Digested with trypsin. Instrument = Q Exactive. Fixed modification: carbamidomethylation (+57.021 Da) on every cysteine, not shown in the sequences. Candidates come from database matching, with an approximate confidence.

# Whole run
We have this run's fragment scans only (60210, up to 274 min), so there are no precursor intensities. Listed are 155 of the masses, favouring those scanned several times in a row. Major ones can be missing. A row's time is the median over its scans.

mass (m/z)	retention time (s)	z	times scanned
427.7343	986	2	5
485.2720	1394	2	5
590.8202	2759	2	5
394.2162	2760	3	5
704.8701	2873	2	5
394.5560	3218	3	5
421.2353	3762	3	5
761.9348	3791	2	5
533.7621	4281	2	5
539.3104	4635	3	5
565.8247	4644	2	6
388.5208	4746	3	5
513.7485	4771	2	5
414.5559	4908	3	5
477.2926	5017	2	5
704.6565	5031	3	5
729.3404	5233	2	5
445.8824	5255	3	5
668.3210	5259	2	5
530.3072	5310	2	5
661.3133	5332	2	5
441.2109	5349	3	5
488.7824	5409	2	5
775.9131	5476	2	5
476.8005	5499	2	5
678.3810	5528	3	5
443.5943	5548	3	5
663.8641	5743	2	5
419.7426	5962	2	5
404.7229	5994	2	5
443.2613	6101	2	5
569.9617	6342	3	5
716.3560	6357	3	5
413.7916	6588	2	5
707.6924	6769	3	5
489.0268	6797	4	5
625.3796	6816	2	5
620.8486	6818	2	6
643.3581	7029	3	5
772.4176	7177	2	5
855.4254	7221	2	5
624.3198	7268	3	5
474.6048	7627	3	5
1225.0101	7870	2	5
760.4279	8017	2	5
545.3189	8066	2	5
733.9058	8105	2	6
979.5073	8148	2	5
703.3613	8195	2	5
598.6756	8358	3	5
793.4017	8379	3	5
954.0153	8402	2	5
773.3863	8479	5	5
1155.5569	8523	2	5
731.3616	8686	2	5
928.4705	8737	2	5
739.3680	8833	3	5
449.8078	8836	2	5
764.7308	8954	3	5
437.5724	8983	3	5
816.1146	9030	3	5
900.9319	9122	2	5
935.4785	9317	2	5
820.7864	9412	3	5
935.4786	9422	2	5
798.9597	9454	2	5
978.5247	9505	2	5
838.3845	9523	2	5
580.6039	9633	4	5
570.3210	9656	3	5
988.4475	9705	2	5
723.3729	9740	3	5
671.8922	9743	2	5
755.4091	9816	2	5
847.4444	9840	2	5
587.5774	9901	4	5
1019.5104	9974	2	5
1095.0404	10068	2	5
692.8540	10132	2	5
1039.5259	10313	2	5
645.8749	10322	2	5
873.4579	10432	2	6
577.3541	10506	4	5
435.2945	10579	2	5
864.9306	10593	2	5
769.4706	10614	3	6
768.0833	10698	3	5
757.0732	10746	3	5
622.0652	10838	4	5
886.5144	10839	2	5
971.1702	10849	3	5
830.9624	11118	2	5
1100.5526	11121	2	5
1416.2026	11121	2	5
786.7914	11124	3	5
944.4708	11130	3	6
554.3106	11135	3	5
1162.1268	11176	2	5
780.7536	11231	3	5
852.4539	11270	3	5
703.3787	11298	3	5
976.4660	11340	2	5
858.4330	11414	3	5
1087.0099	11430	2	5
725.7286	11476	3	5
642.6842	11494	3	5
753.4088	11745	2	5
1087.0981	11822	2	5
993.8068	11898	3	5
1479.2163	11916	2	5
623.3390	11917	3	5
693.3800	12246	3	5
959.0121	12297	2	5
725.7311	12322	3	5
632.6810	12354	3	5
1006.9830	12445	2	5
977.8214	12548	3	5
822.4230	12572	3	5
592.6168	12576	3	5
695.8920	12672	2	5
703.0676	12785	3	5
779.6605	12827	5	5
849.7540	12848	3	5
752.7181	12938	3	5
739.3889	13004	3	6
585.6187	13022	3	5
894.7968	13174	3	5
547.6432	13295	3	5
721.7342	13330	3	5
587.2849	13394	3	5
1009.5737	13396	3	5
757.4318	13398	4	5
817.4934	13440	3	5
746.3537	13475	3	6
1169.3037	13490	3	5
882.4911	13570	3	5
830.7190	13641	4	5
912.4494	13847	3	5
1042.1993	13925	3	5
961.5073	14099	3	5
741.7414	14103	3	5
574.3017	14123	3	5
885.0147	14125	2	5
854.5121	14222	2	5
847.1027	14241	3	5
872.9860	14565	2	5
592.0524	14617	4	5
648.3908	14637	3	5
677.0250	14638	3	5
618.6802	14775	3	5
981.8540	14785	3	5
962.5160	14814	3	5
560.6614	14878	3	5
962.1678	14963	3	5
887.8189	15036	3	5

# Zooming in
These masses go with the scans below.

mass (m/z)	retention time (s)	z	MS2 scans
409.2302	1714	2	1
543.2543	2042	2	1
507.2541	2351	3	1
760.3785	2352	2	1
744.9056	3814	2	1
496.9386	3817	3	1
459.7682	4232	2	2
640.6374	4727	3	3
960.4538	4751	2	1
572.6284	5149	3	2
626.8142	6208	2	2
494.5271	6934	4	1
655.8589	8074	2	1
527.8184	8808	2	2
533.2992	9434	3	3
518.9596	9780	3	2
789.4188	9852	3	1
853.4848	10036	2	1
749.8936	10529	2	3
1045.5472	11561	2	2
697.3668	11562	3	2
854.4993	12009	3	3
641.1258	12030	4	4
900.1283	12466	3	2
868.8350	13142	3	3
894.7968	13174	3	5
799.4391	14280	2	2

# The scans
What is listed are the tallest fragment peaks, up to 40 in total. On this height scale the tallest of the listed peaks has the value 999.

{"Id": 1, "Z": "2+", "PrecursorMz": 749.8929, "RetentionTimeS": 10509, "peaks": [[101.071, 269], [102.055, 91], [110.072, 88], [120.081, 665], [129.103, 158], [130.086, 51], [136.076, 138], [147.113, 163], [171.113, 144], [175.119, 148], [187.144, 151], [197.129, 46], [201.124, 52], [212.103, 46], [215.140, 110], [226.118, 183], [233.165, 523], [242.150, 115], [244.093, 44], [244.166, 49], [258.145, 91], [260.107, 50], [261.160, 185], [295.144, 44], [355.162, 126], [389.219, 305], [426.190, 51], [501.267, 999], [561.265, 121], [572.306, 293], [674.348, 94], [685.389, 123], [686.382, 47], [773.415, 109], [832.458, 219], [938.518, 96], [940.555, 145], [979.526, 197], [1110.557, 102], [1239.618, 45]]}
Candidate: FIQMFFLAPQEK
Match confidence: 0.99
Peak annotations:
* 101.07 = imm Q
* 102.06 = imm E
* 120.08 = imm F
* 129.10 = y_1-H2O
* 130.09 = y_1-NH3
* 147.11 = y_1
* 226.12 = internal PQ
* 233.17 = a_2
* 242.15 = internal IQ
* 258.15 = y_2-H2O
* 260.11 = internal QM
* 261.16 = b_2
* 295.14 = internal FF
* 355.16 = internal PQE
* 389.22 = b_3
* 501.27 = y_4
* 572.31 = y_5
* 685.39 = y_6
* 832.46 = y_7
* 979.53 = y_8
* 1110.56 = y_9

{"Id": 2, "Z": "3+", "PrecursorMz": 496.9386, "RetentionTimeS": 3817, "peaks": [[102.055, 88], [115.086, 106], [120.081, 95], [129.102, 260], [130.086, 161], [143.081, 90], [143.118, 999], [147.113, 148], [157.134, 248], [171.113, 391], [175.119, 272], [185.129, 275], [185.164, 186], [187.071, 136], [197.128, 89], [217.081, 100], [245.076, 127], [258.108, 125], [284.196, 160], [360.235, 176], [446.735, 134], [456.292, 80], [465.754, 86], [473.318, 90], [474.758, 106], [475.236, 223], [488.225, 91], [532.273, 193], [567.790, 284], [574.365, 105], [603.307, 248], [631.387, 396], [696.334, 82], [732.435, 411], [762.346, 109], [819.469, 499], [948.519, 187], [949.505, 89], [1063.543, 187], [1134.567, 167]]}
Candidate: GILAADESTGTIGKR
Match confidence: 0.99
Peak annotations:
* 102.06 = imm E
* 115.09 = internal AA-CO
* 143.08 = internal AA
* 143.12 = a_2
* 157.13 = internal LA-CO
* 171.11 = b_2
* 175.12 = y_1
* 185.13 = internal LA
* 187.07 = internal AD
* 217.08 = internal ES
* 245.08 = internal DE
* 258.11 = internal AAD
* 284.20 = b_3
* 360.24 = y_3
* 456.29 = y_4-NH3
* 465.75 = y_9-H2O^2
* 473.32 = y_4
* 474.76 = y_9^2
* 532.27 = y_10^2
* 567.79 = y_11^2
* 574.37 = y_5
* 603.31 = y_12^2
* 631.39 = y_6
* 732.44 = y_7
* 819.47 = y_8
* 1063.54 = y_10
* 1134.57 = y_11

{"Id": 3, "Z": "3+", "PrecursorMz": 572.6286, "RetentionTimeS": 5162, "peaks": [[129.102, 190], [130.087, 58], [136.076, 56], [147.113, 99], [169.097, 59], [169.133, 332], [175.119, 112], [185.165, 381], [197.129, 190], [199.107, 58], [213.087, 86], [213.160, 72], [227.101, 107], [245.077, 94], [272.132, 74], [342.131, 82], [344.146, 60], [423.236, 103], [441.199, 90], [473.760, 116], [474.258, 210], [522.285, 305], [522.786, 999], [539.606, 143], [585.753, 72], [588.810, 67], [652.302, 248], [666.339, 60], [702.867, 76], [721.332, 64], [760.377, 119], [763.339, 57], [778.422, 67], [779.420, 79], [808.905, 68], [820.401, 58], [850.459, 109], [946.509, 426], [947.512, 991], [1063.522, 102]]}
Candidate: VPDEVIDKVQEETSK
Match confidence: 0.99
Peak annotations:
* 129.10 = y_1-H2O
* 130.09 = y_1-NH3
* 147.11 = y_1
* 169.13 = a_2
* 197.13 = b_2
* 441.20 = b_4
* 539.61 = y_14^3
* 588.81 = y_10^2
* 702.87 = y_12^2
* 721.33 = y_6
* 760.38 = y_13^2
* 808.91 = y_14^2
* 820.40 = y_7
* 1063.52 = y_9

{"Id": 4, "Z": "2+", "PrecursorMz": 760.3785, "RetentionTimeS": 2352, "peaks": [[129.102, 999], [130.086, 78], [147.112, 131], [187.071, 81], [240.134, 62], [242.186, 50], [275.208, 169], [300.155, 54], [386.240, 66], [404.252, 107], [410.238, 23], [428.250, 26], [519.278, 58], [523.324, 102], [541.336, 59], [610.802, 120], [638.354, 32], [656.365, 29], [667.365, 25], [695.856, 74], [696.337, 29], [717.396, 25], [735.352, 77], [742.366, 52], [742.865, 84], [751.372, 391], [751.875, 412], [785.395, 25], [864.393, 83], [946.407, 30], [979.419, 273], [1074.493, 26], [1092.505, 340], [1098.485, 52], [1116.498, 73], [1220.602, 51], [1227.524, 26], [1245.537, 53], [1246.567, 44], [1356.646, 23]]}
Candidate: EGLKLDESEDEKK
Match confidence: 0.99
Peak annotations:
* 129.10 = y_1-H2O
* 130.09 = y_1-NH3
* 147.11 = y_1
* 187.07 = b_2
* 242.19 = internal LK
* 275.21 = y_2
* 300.16 = b_3
* 386.24 = y_3-H2O
* 404.25 = y_3
* 410.24 = b_4-H2O
* 428.25 = b_4
* 519.28 = y_4
* 523.32 = b_5-H2O
* 541.34 = b_5
* 610.80 = y_10^2
* 638.35 = b_6-H2O
* 656.37 = b_6
* 695.86 = y_12^2
* 735.35 = y_6
* 751.37 = precursor-H2O^2
* 751.88 = precursor-H2O^2 isotope
* 785.40 = b_7
* 864.39 = y_7
* 979.42 = y_8
* 1074.49 = y_9-H2O
* 1092.51 = y_9
* 1098.49 = b_10-H2O
* 1116.50 = b_10
* 1220.60 = y_10
* 1227.52 = b_11-H2O
* 1245.54 = b_11

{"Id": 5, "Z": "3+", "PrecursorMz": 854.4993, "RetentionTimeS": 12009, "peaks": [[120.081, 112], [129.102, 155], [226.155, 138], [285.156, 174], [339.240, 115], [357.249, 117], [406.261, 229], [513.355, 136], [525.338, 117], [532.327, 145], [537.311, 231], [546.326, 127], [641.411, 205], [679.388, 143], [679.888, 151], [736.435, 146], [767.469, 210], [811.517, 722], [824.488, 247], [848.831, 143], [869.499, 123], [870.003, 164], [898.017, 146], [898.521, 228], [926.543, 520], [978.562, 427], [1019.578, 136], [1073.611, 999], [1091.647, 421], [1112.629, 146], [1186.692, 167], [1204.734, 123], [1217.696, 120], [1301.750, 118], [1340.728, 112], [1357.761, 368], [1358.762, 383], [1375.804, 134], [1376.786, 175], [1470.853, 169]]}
Candidate: KPLSVELGPGILGNIFDGIQRPLK
Match confidence: 0.99
Peak annotations:
* 120.08 = imm F
* 129.10 = y_1-H2O
* 226.16 = b_2
* 285.16 = internal LGN
* 339.24 = b_3
* 357.25 = y_3
* 406.26 = y_7^2
* 513.36 = y_4
* 525.34 = b_5
* 537.31 = y_9^2
* 546.33 = b_11^2
* 641.41 = y_5
* 679.39 = y_12^2
* 679.89 = b_14-NH3^2
* 736.44 = b_15-NH3^2
* 767.47 = b_7
* 811.52 = y_7
* 824.49 = b_8
* 848.83 = precursor-NH3^3
* 869.50 = y_16^2
* 870.00 = y_16^2 isotope
* 898.02 = y_17^2
* 898.52 = y_17^2 isotope
* 926.54 = y_8
* 978.56 = b_10
* 1073.61 = y_9
* 1091.65 = b_11
* 1186.69 = y_10
* 1204.73 = b_12
* 1340.73 = y_12-NH3
* 1357.76 = y_12
* 1358.76 = b_14-NH3
* 1375.80 = b_14
* 1470.85 = y_13

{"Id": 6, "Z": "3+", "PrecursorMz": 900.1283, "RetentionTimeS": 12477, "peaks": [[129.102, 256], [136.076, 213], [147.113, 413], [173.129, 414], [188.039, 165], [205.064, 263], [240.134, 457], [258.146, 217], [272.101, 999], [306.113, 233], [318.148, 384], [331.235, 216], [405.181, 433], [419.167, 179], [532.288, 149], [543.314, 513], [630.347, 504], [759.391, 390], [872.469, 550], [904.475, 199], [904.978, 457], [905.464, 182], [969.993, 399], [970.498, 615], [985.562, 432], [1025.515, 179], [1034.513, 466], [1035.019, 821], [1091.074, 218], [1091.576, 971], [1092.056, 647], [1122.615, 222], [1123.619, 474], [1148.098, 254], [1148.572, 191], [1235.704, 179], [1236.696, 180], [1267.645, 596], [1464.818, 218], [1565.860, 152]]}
Candidate: VTGM[+15.9949]LLEMDQTEVLHLIESPDALK
Match confidence: 0.99
Peak annotations:
* 129.10 = y_1-H2O
* 147.11 = y_1
* 173.13 = a_2
* 205.06 = internal GM[+15.9949]
* 240.13 = b_3-H2O
* 258.15 = b_3
* 306.11 = internal TGM[+15.9949]
* 318.15 = internal GM[+15.9949]L
* 331.24 = y_3
* 405.18 = b_4
* 543.31 = y_5
* 630.35 = y_6
* 759.39 = y_7
* 872.47 = y_8
* 904.48 = y_16^2
* 969.99 = y_17^2
* 970.50 = b_17^2
* 985.56 = y_9
* 1025.52 = y_18-H2O^2
* 1034.51 = y_18^2
* 1035.02 = b_18^2
* 1091.07 = y_19^2
* 1122.62 = y_10
* 1235.70 = y_11
* 1267.65 = b_23-H2O^2

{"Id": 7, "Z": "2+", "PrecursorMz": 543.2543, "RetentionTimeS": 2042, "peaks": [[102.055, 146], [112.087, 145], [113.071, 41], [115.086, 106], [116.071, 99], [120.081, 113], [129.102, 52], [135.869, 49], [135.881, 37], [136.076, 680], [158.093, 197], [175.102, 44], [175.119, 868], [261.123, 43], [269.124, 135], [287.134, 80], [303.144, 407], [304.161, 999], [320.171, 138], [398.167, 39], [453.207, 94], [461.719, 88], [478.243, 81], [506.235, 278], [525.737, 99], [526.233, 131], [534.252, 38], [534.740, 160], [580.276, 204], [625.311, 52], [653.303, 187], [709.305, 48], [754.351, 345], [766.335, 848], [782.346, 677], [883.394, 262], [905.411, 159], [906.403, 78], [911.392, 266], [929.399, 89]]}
Candidate: YRGEFEER
Match confidence: 0.99
Peak annotations:
* 102.06 = imm E
* 112.09 = imm R-NH3
* 120.08 = imm F
* 136.08 = imm Y
* 158.09 = y_1-NH3
* 175.12 = y_1
* 287.13 = y_2-NH3
* 303.14 = b_2-NH3
* 304.16 = y_2
* 320.17 = b_2
* 453.21 = y_7-NH3^2
* 461.72 = y_7^2
* 478.24 = a_4
* 506.24 = b_4
* 534.25 = precursor-H2O^2
* 534.74 = precursor-NH3^2
* 580.28 = y_4
* 625.31 = a_5
* 653.30 = b_5
* 754.35 = a_6
* 766.34 = y_6
* 782.35 = b_6
* 883.39 = a_7
* 905.41 = y_7-NH3
* 911.39 = b_7

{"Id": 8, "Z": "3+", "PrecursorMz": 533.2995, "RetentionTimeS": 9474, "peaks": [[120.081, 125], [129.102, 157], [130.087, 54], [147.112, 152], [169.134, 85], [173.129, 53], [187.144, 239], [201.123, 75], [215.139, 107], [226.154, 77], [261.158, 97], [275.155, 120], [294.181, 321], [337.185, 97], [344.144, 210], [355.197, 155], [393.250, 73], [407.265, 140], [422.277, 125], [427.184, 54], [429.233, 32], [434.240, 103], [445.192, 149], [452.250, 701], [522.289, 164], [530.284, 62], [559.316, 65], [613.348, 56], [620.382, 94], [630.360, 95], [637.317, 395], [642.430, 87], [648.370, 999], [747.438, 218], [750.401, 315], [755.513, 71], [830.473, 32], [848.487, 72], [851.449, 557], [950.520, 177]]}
Candidate: KPEPPVVTLDDLFK
Match confidence: 0.99
Peak annotations:
* 120.08 = imm F
* 129.10 = y_1-H2O
* 130.09 = y_1-NH3
* 147.11 = y_1
* 173.13 = internal VT-CO
* 187.14 = internal TL-CO
* 201.12 = internal VT
* 215.14 = internal TL
* 226.15 = b_2
* 261.16 = internal LF
* 275.16 = b_5^2
* 294.18 = y_2
* 337.19 = b_3-H2O
* 344.14 = internal LDD
* 355.20 = b_3
* 393.25 = internal PPVV
* 407.27 = y_3
* 429.23 = internal VTLD
* 434.24 = b_4-H2O
* 445.19 = internal TLDD
* 452.25 = b_4
* 522.29 = y_4
* 530.28 = b_10-NH3^2
* 613.35 = y_11-H2O^2
* 630.36 = b_6-H2O
* 637.32 = y_5
* 648.37 = b_6
* 747.44 = b_7
* 750.40 = y_6
* 830.47 = b_8-H2O
* 848.49 = b_8
* 851.45 = y_7
* 950.52 = y_8

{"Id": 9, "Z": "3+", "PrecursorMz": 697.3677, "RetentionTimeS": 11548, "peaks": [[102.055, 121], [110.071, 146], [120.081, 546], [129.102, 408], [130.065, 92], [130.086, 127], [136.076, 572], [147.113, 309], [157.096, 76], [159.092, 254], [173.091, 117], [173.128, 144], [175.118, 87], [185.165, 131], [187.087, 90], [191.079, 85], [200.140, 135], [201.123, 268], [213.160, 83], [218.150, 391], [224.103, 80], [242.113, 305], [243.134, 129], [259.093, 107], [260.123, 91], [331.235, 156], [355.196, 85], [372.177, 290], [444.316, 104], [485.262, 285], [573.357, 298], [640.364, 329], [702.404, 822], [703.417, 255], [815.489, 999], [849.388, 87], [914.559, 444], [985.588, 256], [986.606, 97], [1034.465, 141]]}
Candidate: ATSLSSASVDDAAVIEELIAK
Match confidence: 0.99
Peak annotations:
* 102.06 = imm E
* 129.10 = y_1-H2O
* 130.09 = y_1-NH3
* 147.11 = y_1
* 173.09 = b_2
* 185.17 = internal VI-CO
* 200.14 = y_2-H2O
* 201.12 = y_2-NH3
* 213.16 = internal VI
* 218.15 = y_2
* 242.11 = b_3-H2O
* 243.13 = internal IE
* 259.09 = internal EE
* 260.12 = b_3
* 331.24 = y_3
* 355.20 = b_4-H2O
* 372.18 = internal IEE
* 444.32 = y_4
* 485.26 = internal IEEL
* 573.36 = y_5
* 702.40 = y_6
* 815.49 = y_7
* 914.56 = y_8
* 985.59 = y_9
* 1034.47 = b_11

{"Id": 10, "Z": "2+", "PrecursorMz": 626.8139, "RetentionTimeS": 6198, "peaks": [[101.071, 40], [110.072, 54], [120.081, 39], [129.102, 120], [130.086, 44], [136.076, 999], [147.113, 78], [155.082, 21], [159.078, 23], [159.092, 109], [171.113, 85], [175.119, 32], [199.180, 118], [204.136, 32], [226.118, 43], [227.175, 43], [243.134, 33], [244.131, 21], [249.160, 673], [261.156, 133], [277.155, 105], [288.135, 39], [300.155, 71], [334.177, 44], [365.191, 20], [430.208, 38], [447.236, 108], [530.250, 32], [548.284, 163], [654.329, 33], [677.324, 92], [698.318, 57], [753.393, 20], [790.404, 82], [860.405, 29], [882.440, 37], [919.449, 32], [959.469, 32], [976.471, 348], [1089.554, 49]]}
Candidate: no peptide assigned

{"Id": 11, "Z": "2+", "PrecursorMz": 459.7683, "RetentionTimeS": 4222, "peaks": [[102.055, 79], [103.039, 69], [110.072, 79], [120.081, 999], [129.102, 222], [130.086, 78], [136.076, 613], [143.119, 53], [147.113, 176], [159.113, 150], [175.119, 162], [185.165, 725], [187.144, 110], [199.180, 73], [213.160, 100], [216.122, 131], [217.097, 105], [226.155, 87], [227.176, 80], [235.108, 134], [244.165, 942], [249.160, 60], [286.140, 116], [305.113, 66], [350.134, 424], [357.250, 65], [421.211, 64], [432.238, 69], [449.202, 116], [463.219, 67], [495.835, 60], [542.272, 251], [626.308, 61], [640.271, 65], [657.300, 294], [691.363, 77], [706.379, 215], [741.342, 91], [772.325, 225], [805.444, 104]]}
Candidate: IVDAYIPK
Match confidence: 0.99
Peak annotations:
* 129.10 = y_1-H2O
* 130.09 = y_1-NH3
* 136.08 = imm Y
* 147.11 = y_1
* 185.17 = a_2
* 213.16 = b_2
* 226.16 = y_2-H2O
* 244.17 = y_2
* 286.14 = internal VDA
* 350.13 = internal DAY
* 357.25 = y_3
* 449.20 = internal VDAY
* 463.22 = internal DAYI
* 706.38 = y_6
* 805.44 = y_7

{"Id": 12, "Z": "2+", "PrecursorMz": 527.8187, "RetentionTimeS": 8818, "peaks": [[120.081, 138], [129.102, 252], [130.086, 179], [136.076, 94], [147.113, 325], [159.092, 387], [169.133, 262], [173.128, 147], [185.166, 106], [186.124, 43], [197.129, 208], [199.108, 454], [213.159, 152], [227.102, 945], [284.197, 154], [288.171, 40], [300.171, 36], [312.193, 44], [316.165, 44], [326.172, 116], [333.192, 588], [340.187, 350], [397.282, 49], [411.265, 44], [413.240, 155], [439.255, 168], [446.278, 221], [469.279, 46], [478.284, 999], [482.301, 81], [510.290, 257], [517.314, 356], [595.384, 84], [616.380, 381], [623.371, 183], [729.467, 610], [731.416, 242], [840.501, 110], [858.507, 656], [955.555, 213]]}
Candidate: VPEIVALWK
Match confidence: 0.99
Peak annotations:
* 129.10 = y_1-H2O
* 130.09 = y_1-NH3
* 147.11 = y_1
* 159.09 = imm W
* 169.13 = a_2
* 185.17 = internal IV-CO
* 197.13 = b_2
* 199.11 = internal PE-CO
* 213.16 = internal IV
* 227.10 = internal PE
* 284.20 = internal IVA
* 300.17 = internal LW
* 316.17 = y_2-NH3
* 326.17 = b_3
* 333.19 = y_2
* 340.19 = internal PEI
* 397.28 = internal IVAL
* 413.24 = internal EIVA
* 439.26 = b_4
* 446.28 = y_3
* 469.28 = y_8-H2O^2
* 478.28 = y_8^2
* 510.29 = internal PEIVA
* 517.31 = y_4
* 616.38 = y_5
* 729.47 = y_6
* 840.50 = y_7-H2O
* 858.51 = y_7
* 955.56 = y_8

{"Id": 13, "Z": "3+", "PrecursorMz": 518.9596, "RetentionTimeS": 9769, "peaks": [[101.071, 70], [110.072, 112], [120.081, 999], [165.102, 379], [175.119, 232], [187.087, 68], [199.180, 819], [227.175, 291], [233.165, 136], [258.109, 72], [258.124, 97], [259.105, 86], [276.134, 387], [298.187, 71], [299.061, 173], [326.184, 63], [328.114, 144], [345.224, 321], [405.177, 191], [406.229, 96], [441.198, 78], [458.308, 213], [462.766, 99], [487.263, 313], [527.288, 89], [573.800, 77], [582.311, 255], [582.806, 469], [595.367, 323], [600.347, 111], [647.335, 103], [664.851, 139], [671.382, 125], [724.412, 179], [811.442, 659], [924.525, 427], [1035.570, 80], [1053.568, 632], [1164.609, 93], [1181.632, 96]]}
Candidate: ILFQELSEHLGIR
Match confidence: 0.99
Peak annotations:
* 101.07 = imm Q
* 110.07 = imm H
* 120.08 = imm F
* 175.12 = y_1
* 199.18 = a_2
* 227.18 = b_2
* 258.11 = internal QE
* 276.13 = internal FQ
* 298.19 = y_5^2
* 345.22 = y_3
* 405.18 = internal FQE
* 406.23 = y_7^2
* 458.31 = y_4
* 462.77 = y_8^2
* 527.29 = y_9^2
* 582.31 = y_10-H2O^2
* 582.81 = y_10-NH3^2
* 595.37 = y_5
* 664.85 = y_11^2
* 724.41 = y_6
* 811.44 = y_7
* 924.53 = y_8
* 1053.57 = y_9
* 1164.61 = y_10-NH3
* 1181.63 = y_10

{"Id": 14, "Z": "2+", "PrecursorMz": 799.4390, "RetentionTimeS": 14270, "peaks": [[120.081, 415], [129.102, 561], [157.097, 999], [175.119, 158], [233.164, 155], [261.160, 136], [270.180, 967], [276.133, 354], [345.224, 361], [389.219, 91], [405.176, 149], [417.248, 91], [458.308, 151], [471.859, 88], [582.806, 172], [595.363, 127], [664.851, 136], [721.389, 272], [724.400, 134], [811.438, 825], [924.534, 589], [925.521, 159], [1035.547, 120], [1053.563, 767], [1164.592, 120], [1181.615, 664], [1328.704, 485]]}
Against scan 13, the neutral mass is about 43.01 Da heavier. Recurring here: scan 13's y_4, y_5, y_6, y_7, y_8, y_9, y_10 and y_11^2. Shifted by that mass: that scan's b_2 to 270.18.
Candidate: [+43.0058]-ILFQELSEHLGIR
Match confidence: 0.85
Other candidates: another sequence or form, probability 0.15
Peak annotations:
* 120.08 = imm F
* 129.10 = a_1
* 157.10 = b_1
* 175.12 = y_1
* 233.16 = internal LF-CO
* 261.16 = internal LF
* 270.18 = b_2
* 276.13 = internal FQ
* 345.22 = y_3
* 389.22 = internal LFQ
* 405.18 = internal FQE
* 417.25 = b_3
* 458.31 = y_4
* 582.81 = y_10-NH3^2
* 595.36 = y_5
* 664.85 = y_11^2
* 721.39 = y_12^2
* 724.40 = y_6
* 811.44 = y_7
* 924.53 = y_8
* 1035.55 = y_9-H2O
* 1053.56 = y_9
* 1164.59 = y_10-NH3
* 1181.62 = y_10
* 1328.70 = y_11

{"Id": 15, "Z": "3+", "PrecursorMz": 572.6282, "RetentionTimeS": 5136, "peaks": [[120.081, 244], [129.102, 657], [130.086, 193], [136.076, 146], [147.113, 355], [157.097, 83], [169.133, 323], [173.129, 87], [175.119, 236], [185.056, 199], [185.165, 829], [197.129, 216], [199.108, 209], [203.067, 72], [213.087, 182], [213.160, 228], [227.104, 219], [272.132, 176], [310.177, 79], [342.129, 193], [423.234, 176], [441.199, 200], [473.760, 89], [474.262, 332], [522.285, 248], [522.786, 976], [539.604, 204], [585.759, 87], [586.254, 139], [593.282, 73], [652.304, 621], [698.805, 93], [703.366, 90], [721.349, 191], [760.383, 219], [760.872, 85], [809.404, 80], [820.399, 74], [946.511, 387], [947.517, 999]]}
The same precursor as scan 3 and at about the same time. The peaks in common include scan 3's b_2, b_4, y_1, y_6, y_7, y_13^2 and y_14^3.
Candidate: VPDEVIDKVQEETSK
Match confidence: 0.90
Peak annotations:
* 129.10 = y_1-H2O
* 130.09 = y_1-NH3
* 147.11 = y_1
* 169.13 = a_2
* 197.13 = b_2
* 441.20 = b_4
* 539.60 = y_14^3
* 593.28 = y_5
* 721.35 = y_6
* 760.38 = y_13^2
* 820.40 = y_7

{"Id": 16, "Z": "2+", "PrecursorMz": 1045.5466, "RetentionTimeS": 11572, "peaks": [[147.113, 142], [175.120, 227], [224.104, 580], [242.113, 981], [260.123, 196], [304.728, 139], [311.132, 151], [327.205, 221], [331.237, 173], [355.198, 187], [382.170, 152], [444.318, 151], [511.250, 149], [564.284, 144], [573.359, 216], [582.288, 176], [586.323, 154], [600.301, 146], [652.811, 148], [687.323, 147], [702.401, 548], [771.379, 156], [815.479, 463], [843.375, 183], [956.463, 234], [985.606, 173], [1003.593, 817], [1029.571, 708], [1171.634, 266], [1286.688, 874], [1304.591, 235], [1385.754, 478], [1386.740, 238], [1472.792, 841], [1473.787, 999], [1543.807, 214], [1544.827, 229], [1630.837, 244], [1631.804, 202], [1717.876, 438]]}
The same neutral mass as scan 9, in a different charge state and at about the same time. The peaks in common include scan 9's b_3, y_1, y_3, y_4, y_5, y_6, y_7 and y_9.
Candidate: ATSLSSASVDDAAVIEELIAK
Match confidence: 0.99
Peak annotations:
* 147.11 = y_1
* 242.11 = b_3-H2O
* 260.12 = b_3
* 331.24 = y_3
* 355.20 = b_4-H2O
* 444.32 = y_4
* 573.36 = y_5
* 586.32 = y_11^2
* 600.30 = b_7-H2O
* 687.32 = b_8-H2O
* 702.40 = y_6
* 815.48 = y_7
* 985.61 = y_9
* 1171.63 = y_11
* 1286.69 = y_12
* 1385.75 = y_13
* 1472.79 = y_14
* 1473.79 = y_14 isotope
* 1543.81 = y_15
* 1630.84 = y_16
* 1717.88 = y_17

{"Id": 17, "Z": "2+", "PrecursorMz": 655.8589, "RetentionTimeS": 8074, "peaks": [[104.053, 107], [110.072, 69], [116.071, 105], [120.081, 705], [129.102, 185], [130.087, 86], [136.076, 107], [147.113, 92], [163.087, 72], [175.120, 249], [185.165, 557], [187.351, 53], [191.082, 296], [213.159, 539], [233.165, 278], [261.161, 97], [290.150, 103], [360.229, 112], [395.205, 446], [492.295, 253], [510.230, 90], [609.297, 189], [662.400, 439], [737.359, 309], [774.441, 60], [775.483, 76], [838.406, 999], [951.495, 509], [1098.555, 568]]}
Candidate: no reliable match

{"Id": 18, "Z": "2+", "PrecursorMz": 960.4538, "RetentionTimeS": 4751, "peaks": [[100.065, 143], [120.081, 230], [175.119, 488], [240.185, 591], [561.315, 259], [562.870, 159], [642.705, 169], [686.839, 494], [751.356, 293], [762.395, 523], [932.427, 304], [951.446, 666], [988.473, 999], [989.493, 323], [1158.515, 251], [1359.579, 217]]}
Candidate: AAFEENGGRPESNPFAAR
Match confidence: 0.90
Peak annotations:
* 120.08 = imm F
* 175.12 = y_1
* 561.32 = y_5
* 686.84 = y_13^2
* 751.36 = y_14^2
* 762.40 = y_7
* 932.43 = b_9
* 951.45 = precursor-H2O^2
* 988.47 = y_9
* 1158.52 = b_11
* 1359.58 = b_13

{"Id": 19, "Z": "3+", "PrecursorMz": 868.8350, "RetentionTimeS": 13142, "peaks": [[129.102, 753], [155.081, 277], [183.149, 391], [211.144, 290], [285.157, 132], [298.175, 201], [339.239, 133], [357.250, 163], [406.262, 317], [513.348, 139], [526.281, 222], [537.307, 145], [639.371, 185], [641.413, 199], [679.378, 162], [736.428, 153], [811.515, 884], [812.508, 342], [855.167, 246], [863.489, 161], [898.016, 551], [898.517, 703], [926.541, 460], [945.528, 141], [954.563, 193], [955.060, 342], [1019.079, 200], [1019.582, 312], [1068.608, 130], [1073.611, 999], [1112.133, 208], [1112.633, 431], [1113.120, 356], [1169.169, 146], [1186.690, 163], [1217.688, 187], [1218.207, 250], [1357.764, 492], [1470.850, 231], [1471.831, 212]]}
Relative to scan 5, this peptide measures about 43.01 Da heavier. Shared peaks include scan 5's y_8, y_9, y_9^2, y_10, y_12, y_12^2, y_13 and y_17^2.
Candidate: [+43.0058]-KPLSVELGPGILGNIFDGIQRPLK
Match confidence: 0.60
Other candidates: another sequence or form, probability 0.40
Peak annotations:
* 129.10 = y_1-H2O
* 155.08 = internal GP
* 183.15 = internal PL-CO
* 211.14 = internal PL
* 285.16 = internal LGN
* 298.18 = internal PLS
* 339.24 = y_3-H2O
* 357.25 = y_3
* 406.26 = y_7^2
* 513.35 = y_4
* 537.31 = y_9^2
* 639.37 = internal PLSVEL
* 641.41 = y_5
* 679.38 = y_12^2
* 811.52 = y_7
* 898.02 = y_17^2
* 898.52 = y_17^2 isotope
* 926.54 = y_8
* 954.56 = y_18^2
* 955.06 = y_18^2 isotope
* 1019.08 = y_19^2
* 1019.58 = y_19^2 isotope
* 1068.61 = y_20^2
* 1073.61 = y_9
* 1112.13 = y_21^2
* 1112.63 = y_21^2 isotope
* 1186.69 = y_10
* 1357.76 = y_12
* 1470.85 = y_13

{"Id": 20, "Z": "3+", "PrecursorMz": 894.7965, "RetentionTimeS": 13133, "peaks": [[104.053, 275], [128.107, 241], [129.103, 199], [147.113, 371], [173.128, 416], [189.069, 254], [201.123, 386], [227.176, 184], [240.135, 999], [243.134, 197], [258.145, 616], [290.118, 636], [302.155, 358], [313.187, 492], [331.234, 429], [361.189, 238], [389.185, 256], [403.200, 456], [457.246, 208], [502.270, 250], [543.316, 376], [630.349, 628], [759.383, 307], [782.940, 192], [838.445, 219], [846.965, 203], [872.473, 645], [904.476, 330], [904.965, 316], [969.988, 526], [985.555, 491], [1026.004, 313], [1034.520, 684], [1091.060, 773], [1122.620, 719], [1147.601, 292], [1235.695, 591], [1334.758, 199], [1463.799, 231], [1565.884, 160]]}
Relative to scan 6, this peptide measures about 16.00 Da lighter. Shared peaks include that scan's y_8, y_9, y_10, y_11, y_16^2, y_17^2, y_18^2 and y_19^2. Moved by the same mass: that scan's b_4 to 389.19.
Candidate: VTGMLLEMDQTEVLHLIESPDALK
Match confidence: 0.99
Peak annotations:
* 104.05 = imm M
* 129.10 = y_1-H2O
* 147.11 = y_1
* 173.13 = a_2
* 189.07 = internal GM
* 201.12 = b_2
* 227.18 = internal LL
* 240.14 = b_3-H2O
* 243.13 = internal LE
* 258.15 = b_3
* 290.12 = internal TGM
* 302.16 = internal GML
* 331.23 = y_3
* 361.19 = a_4
* 389.19 = b_4
* 403.20 = internal TGML
* 502.27 = b_5
* 543.32 = y_5
* 630.35 = y_6
* 759.38 = y_7
* 782.94 = y_14^2
* 838.45 = y_15-NH3^2
* 846.97 = y_15^2
* 872.47 = y_8
* 904.48 = y_16^2
* 969.99 = y_17^2
* 985.56 = y_9
* 1026.00 = y_18-NH3^2
* 1034.52 = y_18^2
* 1091.06 = y_19^2
* 1122.62 = y_10
* 1147.60 = y_20^2
* 1235.70 = y_11
* 1334.76 = y_12
* 1463.80 = y_13

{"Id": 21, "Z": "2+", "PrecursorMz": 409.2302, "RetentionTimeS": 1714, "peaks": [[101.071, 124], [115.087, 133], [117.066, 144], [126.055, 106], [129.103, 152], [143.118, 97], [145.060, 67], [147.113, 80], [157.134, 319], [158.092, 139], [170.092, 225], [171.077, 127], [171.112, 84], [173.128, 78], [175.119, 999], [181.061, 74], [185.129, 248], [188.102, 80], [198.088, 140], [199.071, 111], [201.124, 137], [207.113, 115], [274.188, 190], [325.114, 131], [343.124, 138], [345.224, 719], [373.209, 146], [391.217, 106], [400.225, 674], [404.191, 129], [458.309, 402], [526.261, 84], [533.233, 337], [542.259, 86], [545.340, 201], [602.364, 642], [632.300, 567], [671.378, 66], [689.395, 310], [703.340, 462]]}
Candidate: QSGSLAVR
Match confidence: 0.99
Peak annotations:
* 101.07 = a_1
* 117.07 = internal SG-CO
* 143.12 = internal AV-CO
* 145.06 = internal SG
* 157.13 = internal LA-CO
* 158.09 = y_1-NH3
* 171.11 = internal AV
* 173.13 = internal SL-CO
* 175.12 = y_1
* 185.13 = internal LA
* 188.10 = a_2
* 198.09 = b_2-H2O
* 199.07 = b_2-NH3
* 201.12 = internal SL
* 274.19 = y_2
* 343.12 = b_4-NH3
* 345.22 = y_3
* 400.23 = precursor-H2O^2
* 458.31 = y_4
* 526.26 = b_6-H2O
* 545.34 = y_5
* 602.36 = y_6
* 671.38 = y_7-H2O
* 689.40 = y_7

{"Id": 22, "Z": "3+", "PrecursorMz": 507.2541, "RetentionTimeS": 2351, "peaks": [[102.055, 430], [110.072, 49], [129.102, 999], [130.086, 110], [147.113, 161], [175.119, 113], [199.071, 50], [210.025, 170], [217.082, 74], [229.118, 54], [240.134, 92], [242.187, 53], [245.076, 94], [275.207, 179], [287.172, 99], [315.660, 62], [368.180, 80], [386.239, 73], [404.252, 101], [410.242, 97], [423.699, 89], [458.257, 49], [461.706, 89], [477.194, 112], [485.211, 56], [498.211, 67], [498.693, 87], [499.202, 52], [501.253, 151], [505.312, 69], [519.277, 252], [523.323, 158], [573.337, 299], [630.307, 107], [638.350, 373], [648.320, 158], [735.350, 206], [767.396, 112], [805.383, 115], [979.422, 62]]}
Same neutral mass as scan 4, at another charge and at about the same time. Shared peaks include scan 4's y_1, y_2, y_3, y_4, y_6 and y_8.
Candidate: EGLKLDESEDEKK
Match confidence: 0.99
Peak annotations:
* 102.06 = a_1
* 129.10 = y_1-H2O
* 130.09 = y_1-NH3
* 147.11 = y_1
* 199.07 = internal ES-H2O
* 217.08 = internal ES
* 229.12 = internal LD
* 242.19 = internal LK
* 245.08 = internal DE
* 275.21 = y_2
* 315.66 = y_5-H2O^2
* 368.18 = y_6^2
* 386.24 = y_3-H2O
* 404.25 = y_3
* 410.24 = b_4-H2O
* 423.70 = y_7-H2O^2
* 501.25 = precursor-H2O^3
* 519.28 = y_4
* 523.32 = b_5-H2O
* 630.31 = y_5-H2O
* 638.35 = b_6-H2O
* 648.32 = y_5
* 735.35 = y_6
* 767.40 = b_7-H2O
* 979.42 = y_8

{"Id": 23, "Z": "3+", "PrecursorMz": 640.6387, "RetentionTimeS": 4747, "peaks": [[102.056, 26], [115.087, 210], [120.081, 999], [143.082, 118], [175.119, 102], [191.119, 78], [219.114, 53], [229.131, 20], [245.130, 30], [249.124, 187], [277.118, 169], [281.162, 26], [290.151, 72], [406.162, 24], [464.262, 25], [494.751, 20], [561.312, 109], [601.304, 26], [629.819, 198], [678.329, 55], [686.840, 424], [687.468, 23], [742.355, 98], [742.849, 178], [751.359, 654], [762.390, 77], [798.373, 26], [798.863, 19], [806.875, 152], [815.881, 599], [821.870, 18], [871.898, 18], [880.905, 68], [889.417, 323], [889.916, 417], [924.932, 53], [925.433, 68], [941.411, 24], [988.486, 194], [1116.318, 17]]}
The same neutral mass as scan 18, at another charge and at about the same time. Shared peaks include scan 18's y_1, y_5, y_7, y_9, y_13^2 and y_14^2.
Candidate: AAFEENGGRPESNPFAAR
Match confidence: 0.99
Peak annotations:
* 102.06 = imm E
* 115.09 = a_2
* 120.08 = imm F
* 143.08 = b_2
* 175.12 = y_1
* 191.12 = internal AF-CO
* 219.11 = internal AF
* 229.13 = y_2-NH3
* 245.13 = internal PF
* 249.12 = internal FE-CO
* 277.12 = internal FE
* 281.16 = y_5^2
* 290.15 = b_3
* 406.16 = internal FEE
* 464.26 = y_4
* 494.75 = y_9^2
* 561.31 = y_5
* 601.30 = y_11^2
* 629.82 = y_12^2
* 678.33 = y_13-NH3^2
* 686.84 = y_13^2
* 742.36 = y_14-H2O^2
* 742.85 = y_14-NH3^2
* 751.36 = y_14^2
* 762.39 = y_7
* 806.88 = y_15-H2O^2
* 815.88 = y_15^2
* 880.91 = y_16-NH3^2
* 889.42 = y_16^2
* 889.92 = y_16^2 isotope
* 924.93 = y_17^2
* 925.43 = y_17^2 isotope
* 988.49 = y_9

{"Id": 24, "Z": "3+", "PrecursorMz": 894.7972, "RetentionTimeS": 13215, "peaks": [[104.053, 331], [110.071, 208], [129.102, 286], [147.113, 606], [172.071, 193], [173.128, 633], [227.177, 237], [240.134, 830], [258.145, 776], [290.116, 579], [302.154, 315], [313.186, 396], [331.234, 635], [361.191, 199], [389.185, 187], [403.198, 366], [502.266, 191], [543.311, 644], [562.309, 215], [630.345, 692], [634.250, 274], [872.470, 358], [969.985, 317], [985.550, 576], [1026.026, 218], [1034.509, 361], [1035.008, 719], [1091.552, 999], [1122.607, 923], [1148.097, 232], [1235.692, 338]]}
The same precursor as scan 20. Recurring here: that scan's y_5, y_6, y_8, y_9, y_10, y_11, y_17^2 and y_18^2.
Candidate: VTGMLLEMDQTEVLHLIESPDALK
Match confidence: 0.99
Peak annotations:
* 104.05 = imm M
* 110.07 = imm H
* 129.10 = y_1-H2O
* 147.11 = y_1
* 173.13 = a_2
* 227.18 = internal LL
* 240.13 = b_3-H2O
* 258.15 = b_3
* 290.12 = internal TGM
* 302.15 = internal GML
* 331.23 = y_3
* 361.19 = a_4
* 389.19 = b_4
* 403.20 = internal TGML
* 502.27 = b_5
* 543.31 = y_5
* 630.35 = y_6
* 872.47 = y_8
* 969.99 = y_17^2
* 985.55 = y_9
* 1034.51 = y_18^2
* 1035.01 = y_18^2 isotope
* 1122.61 = y_10
* 1235.69 = y_11

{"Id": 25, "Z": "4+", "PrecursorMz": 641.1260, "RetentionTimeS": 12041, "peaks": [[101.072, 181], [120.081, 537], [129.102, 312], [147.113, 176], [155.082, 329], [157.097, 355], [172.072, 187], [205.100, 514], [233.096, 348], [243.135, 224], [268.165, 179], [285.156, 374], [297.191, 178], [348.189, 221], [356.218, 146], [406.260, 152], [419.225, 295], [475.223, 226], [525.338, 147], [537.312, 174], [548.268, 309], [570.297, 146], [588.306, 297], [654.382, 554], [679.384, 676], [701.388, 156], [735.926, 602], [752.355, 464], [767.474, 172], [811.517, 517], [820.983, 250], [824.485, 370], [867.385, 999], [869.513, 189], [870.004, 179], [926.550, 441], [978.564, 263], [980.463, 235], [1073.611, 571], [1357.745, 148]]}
Same neutral mass as scan 5, at another charge. The peaks in common include scan 5's y_7, y_7^2, y_8, y_9, y_9^2, y_12, y_12^2 and y_16^2.
Candidate: KPLSVELGPGILGNIFDGIQRPLK
Match confidence: 0.99
Peak annotations:
* 101.07 = imm Q
* 120.08 = imm F
* 129.10 = y_1-H2O
* 147.11 = y_1
* 155.08 = internal GP
* 172.07 = internal GN
* 243.14 = internal EL
* 268.17 = internal LGP
* 285.16 = internal LGN
* 406.26 = y_7^2
* 525.34 = b_5
* 537.31 = y_9^2
* 654.38 = b_6
* 679.38 = y_12^2
* 735.93 = y_13^2
* 767.47 = b_7
* 811.52 = y_7
* 820.98 = y_15^2
* 824.49 = b_8
* 869.51 = y_16^2
* 926.55 = y_8
* 978.56 = b_10
* 1073.61 = y_9
* 1357.75 = y_12

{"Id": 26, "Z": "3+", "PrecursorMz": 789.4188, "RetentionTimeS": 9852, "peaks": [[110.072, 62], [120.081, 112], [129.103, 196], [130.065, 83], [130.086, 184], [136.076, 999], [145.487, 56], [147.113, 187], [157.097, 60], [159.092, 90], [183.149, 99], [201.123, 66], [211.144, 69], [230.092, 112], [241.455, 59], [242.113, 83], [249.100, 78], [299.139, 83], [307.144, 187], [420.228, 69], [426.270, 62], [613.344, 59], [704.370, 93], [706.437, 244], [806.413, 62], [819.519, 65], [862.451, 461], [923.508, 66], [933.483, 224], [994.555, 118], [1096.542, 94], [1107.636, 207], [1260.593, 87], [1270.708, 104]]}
Candidate: KSPLPIATDAIYYAGTGNLLCK
Match confidence: 0.99
Peak annotations:
* 129.10 = y_1-H2O
* 130.09 = y_1-NH3
* 136.08 = imm Y
* 147.11 = y_1
* 157.10 = b_3^2
* 183.15 = internal PL-CO
* 211.14 = internal PL
* 307.14 = y_2
* 420.23 = y_3
* 426.27 = b_4
* 704.37 = y_6
* 862.45 = y_8
* 923.51 = b_9
* 933.48 = y_9
* 994.56 = b_10
* 1096.54 = y_10
* 1107.64 = b_11
* 1270.71 = b_12

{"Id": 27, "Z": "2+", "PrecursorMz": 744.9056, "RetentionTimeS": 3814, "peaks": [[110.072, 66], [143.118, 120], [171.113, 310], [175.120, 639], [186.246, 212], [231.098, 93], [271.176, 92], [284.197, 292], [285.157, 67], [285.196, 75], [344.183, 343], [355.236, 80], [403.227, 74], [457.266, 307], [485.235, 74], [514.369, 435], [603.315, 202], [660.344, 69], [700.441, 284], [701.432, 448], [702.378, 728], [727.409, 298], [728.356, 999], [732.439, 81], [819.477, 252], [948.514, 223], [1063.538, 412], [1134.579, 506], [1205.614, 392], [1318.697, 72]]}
Same neutral mass as scan 2, in a different charge state and at about the same time. The peaks in common include scan 2's b_2, b_3, y_1, y_7, y_8, y_10, y_11 and y_12^2.
Candidate: GILAADESTGTIGKR
Match confidence: 0.99
Peak annotations:
* 143.12 = a_2
* 171.11 = b_2
* 175.12 = y_1
* 284.20 = b_3
* 355.24 = b_4
* 603.32 = y_12^2
* 732.44 = y_7
* 819.48 = y_8
* 948.51 = y_9
* 1063.54 = y_10
* 1134.58 = y_11
* 1205.61 = y_12
* 1318.70 = y_13

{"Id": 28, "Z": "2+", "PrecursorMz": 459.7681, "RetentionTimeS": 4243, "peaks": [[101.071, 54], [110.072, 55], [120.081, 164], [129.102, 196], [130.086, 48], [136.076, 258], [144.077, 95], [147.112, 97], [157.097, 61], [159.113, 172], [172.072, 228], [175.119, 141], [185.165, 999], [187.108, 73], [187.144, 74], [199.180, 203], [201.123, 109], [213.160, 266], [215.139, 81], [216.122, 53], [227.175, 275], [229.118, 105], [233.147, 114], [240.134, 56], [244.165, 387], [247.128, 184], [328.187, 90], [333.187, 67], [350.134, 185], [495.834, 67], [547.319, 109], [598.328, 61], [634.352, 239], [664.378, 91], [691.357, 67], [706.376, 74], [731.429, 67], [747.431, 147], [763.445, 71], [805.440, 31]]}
The same precursor as scan 11 and at about the same time. The peaks in common include that scan's b_2, y_1, y_2, y_6 and y_7.
Candidate: IVDAYIPK
Match confidence: 0.98
Peak annotations:
* 129.10 = y_1-H2O
* 130.09 = y_1-NH3
* 136.08 = imm Y
* 147.11 = y_1
* 185.17 = a_2
* 213.16 = b_2
* 244.17 = y_2
* 328.19 = b_3
* 350.13 = internal DAY
* 706.38 = y_6
* 805.44 = y_7

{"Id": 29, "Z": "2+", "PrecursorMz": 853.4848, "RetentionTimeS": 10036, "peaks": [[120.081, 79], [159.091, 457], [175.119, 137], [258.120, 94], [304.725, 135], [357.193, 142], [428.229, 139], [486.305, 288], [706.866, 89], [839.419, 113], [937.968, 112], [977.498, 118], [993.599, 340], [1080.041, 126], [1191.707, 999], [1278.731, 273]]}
Candidate: GLWASPTPSPLLPTLR
Match confidence: 0.90
Peak annotations:
* 159.09 = imm W
* 175.12 = y_1
* 357.19 = b_3
* 428.23 = b_4
* 486.31 = y_4
* 993.60 = y_9
* 1191.71 = y_11
* 1278.73 = y_12

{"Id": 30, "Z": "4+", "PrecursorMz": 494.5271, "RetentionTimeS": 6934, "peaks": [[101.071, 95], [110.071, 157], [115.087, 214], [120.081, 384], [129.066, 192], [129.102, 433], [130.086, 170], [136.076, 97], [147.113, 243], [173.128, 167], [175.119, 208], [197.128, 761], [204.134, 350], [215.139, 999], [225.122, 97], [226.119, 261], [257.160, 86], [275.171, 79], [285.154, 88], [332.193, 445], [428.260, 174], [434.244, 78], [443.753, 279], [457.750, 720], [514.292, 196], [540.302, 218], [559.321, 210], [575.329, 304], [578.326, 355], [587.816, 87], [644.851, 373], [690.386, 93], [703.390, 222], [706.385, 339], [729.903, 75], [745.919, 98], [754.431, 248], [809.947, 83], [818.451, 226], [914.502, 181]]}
Candidate: ELPQQLRPGHIFNIGAGK
Match confidence: 0.99
Peak annotations:
* 101.07 = imm Q
* 110.07 = imm H
* 120.08 = imm F
* 129.07 = internal GA
* 129.10 = y_1-H2O
* 130.09 = y_1-NH3
* 147.11 = y_1
* 204.13 = y_2
* 215.14 = a_2
* 225.12 = b_2-H2O
* 226.12 = internal PQ
* 257.16 = y_3-H2O
* 275.17 = y_3
* 285.15 = internal NIG
* 332.19 = y_4
* 559.32 = y_6
* 578.33 = y_16^3
* 690.39 = y_13^2
* 706.39 = y_7
* 745.92 = y_14-NH3^2
* 754.43 = y_14^2
* 809.95 = y_15-NH3^2
* 818.45 = y_15^2

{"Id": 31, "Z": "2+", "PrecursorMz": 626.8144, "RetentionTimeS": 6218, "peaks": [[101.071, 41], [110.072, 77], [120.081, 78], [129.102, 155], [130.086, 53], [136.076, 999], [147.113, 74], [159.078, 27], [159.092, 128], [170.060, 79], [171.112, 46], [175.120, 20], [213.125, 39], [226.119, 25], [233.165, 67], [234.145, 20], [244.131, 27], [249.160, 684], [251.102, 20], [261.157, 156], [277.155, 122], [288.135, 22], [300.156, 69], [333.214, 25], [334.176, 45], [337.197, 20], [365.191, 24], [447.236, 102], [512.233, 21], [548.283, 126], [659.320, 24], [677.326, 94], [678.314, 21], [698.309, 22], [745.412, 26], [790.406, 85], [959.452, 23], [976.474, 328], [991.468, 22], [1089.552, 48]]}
Candidate: unidentified

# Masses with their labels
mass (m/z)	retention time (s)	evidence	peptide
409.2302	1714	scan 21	QSGSLAVR
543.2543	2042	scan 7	YRGEFEER
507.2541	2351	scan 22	EGLKLDESEDEKK
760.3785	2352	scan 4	EGLKLDESEDEKK
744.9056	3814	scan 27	GILAADESTGTIGKR
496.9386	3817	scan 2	GILAADESTGTIGKR
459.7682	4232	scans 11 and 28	IVDAYIPK
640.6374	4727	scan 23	AAFEENGGRPESNPFAAR
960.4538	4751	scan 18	AAFEENGGRPESNPFAAR
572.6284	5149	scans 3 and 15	VPDEVIDKVQEETSK
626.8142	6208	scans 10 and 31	unassigned
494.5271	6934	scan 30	ELPQQLRPGHIFNIGAGK
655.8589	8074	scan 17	unassigned
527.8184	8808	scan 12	VPEIVALWK
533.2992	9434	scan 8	KPEPPVVTLDDLFK
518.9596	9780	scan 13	ILFQELSEHLGIR
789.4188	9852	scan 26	KSPLPIATDAIYYAGTGNLLCK
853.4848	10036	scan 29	GLWASPTPSPLLPTLR
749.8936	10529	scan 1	FIQMFFLAPQEK
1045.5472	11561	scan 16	ATSLSSASVDDAAVIEELIAK
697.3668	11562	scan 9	ATSLSSASVDDAAVIEELIAK
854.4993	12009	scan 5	KPLSVELGPGILGNIFDGIQRPLK
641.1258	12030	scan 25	KPLSVELGPGILGNIFDGIQRPLK
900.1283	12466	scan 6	VTGM[+15.9949]LLEMDQTEVLHLIESPDALK
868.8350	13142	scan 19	[+43.0058]-KPLSVELGPGILGNIFDGIQRPLK (uncertain)
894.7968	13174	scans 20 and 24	VTGMLLEMDQTEVLHLIESPDALK
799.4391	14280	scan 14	[+43.0058]-ILFQELSEHLGIR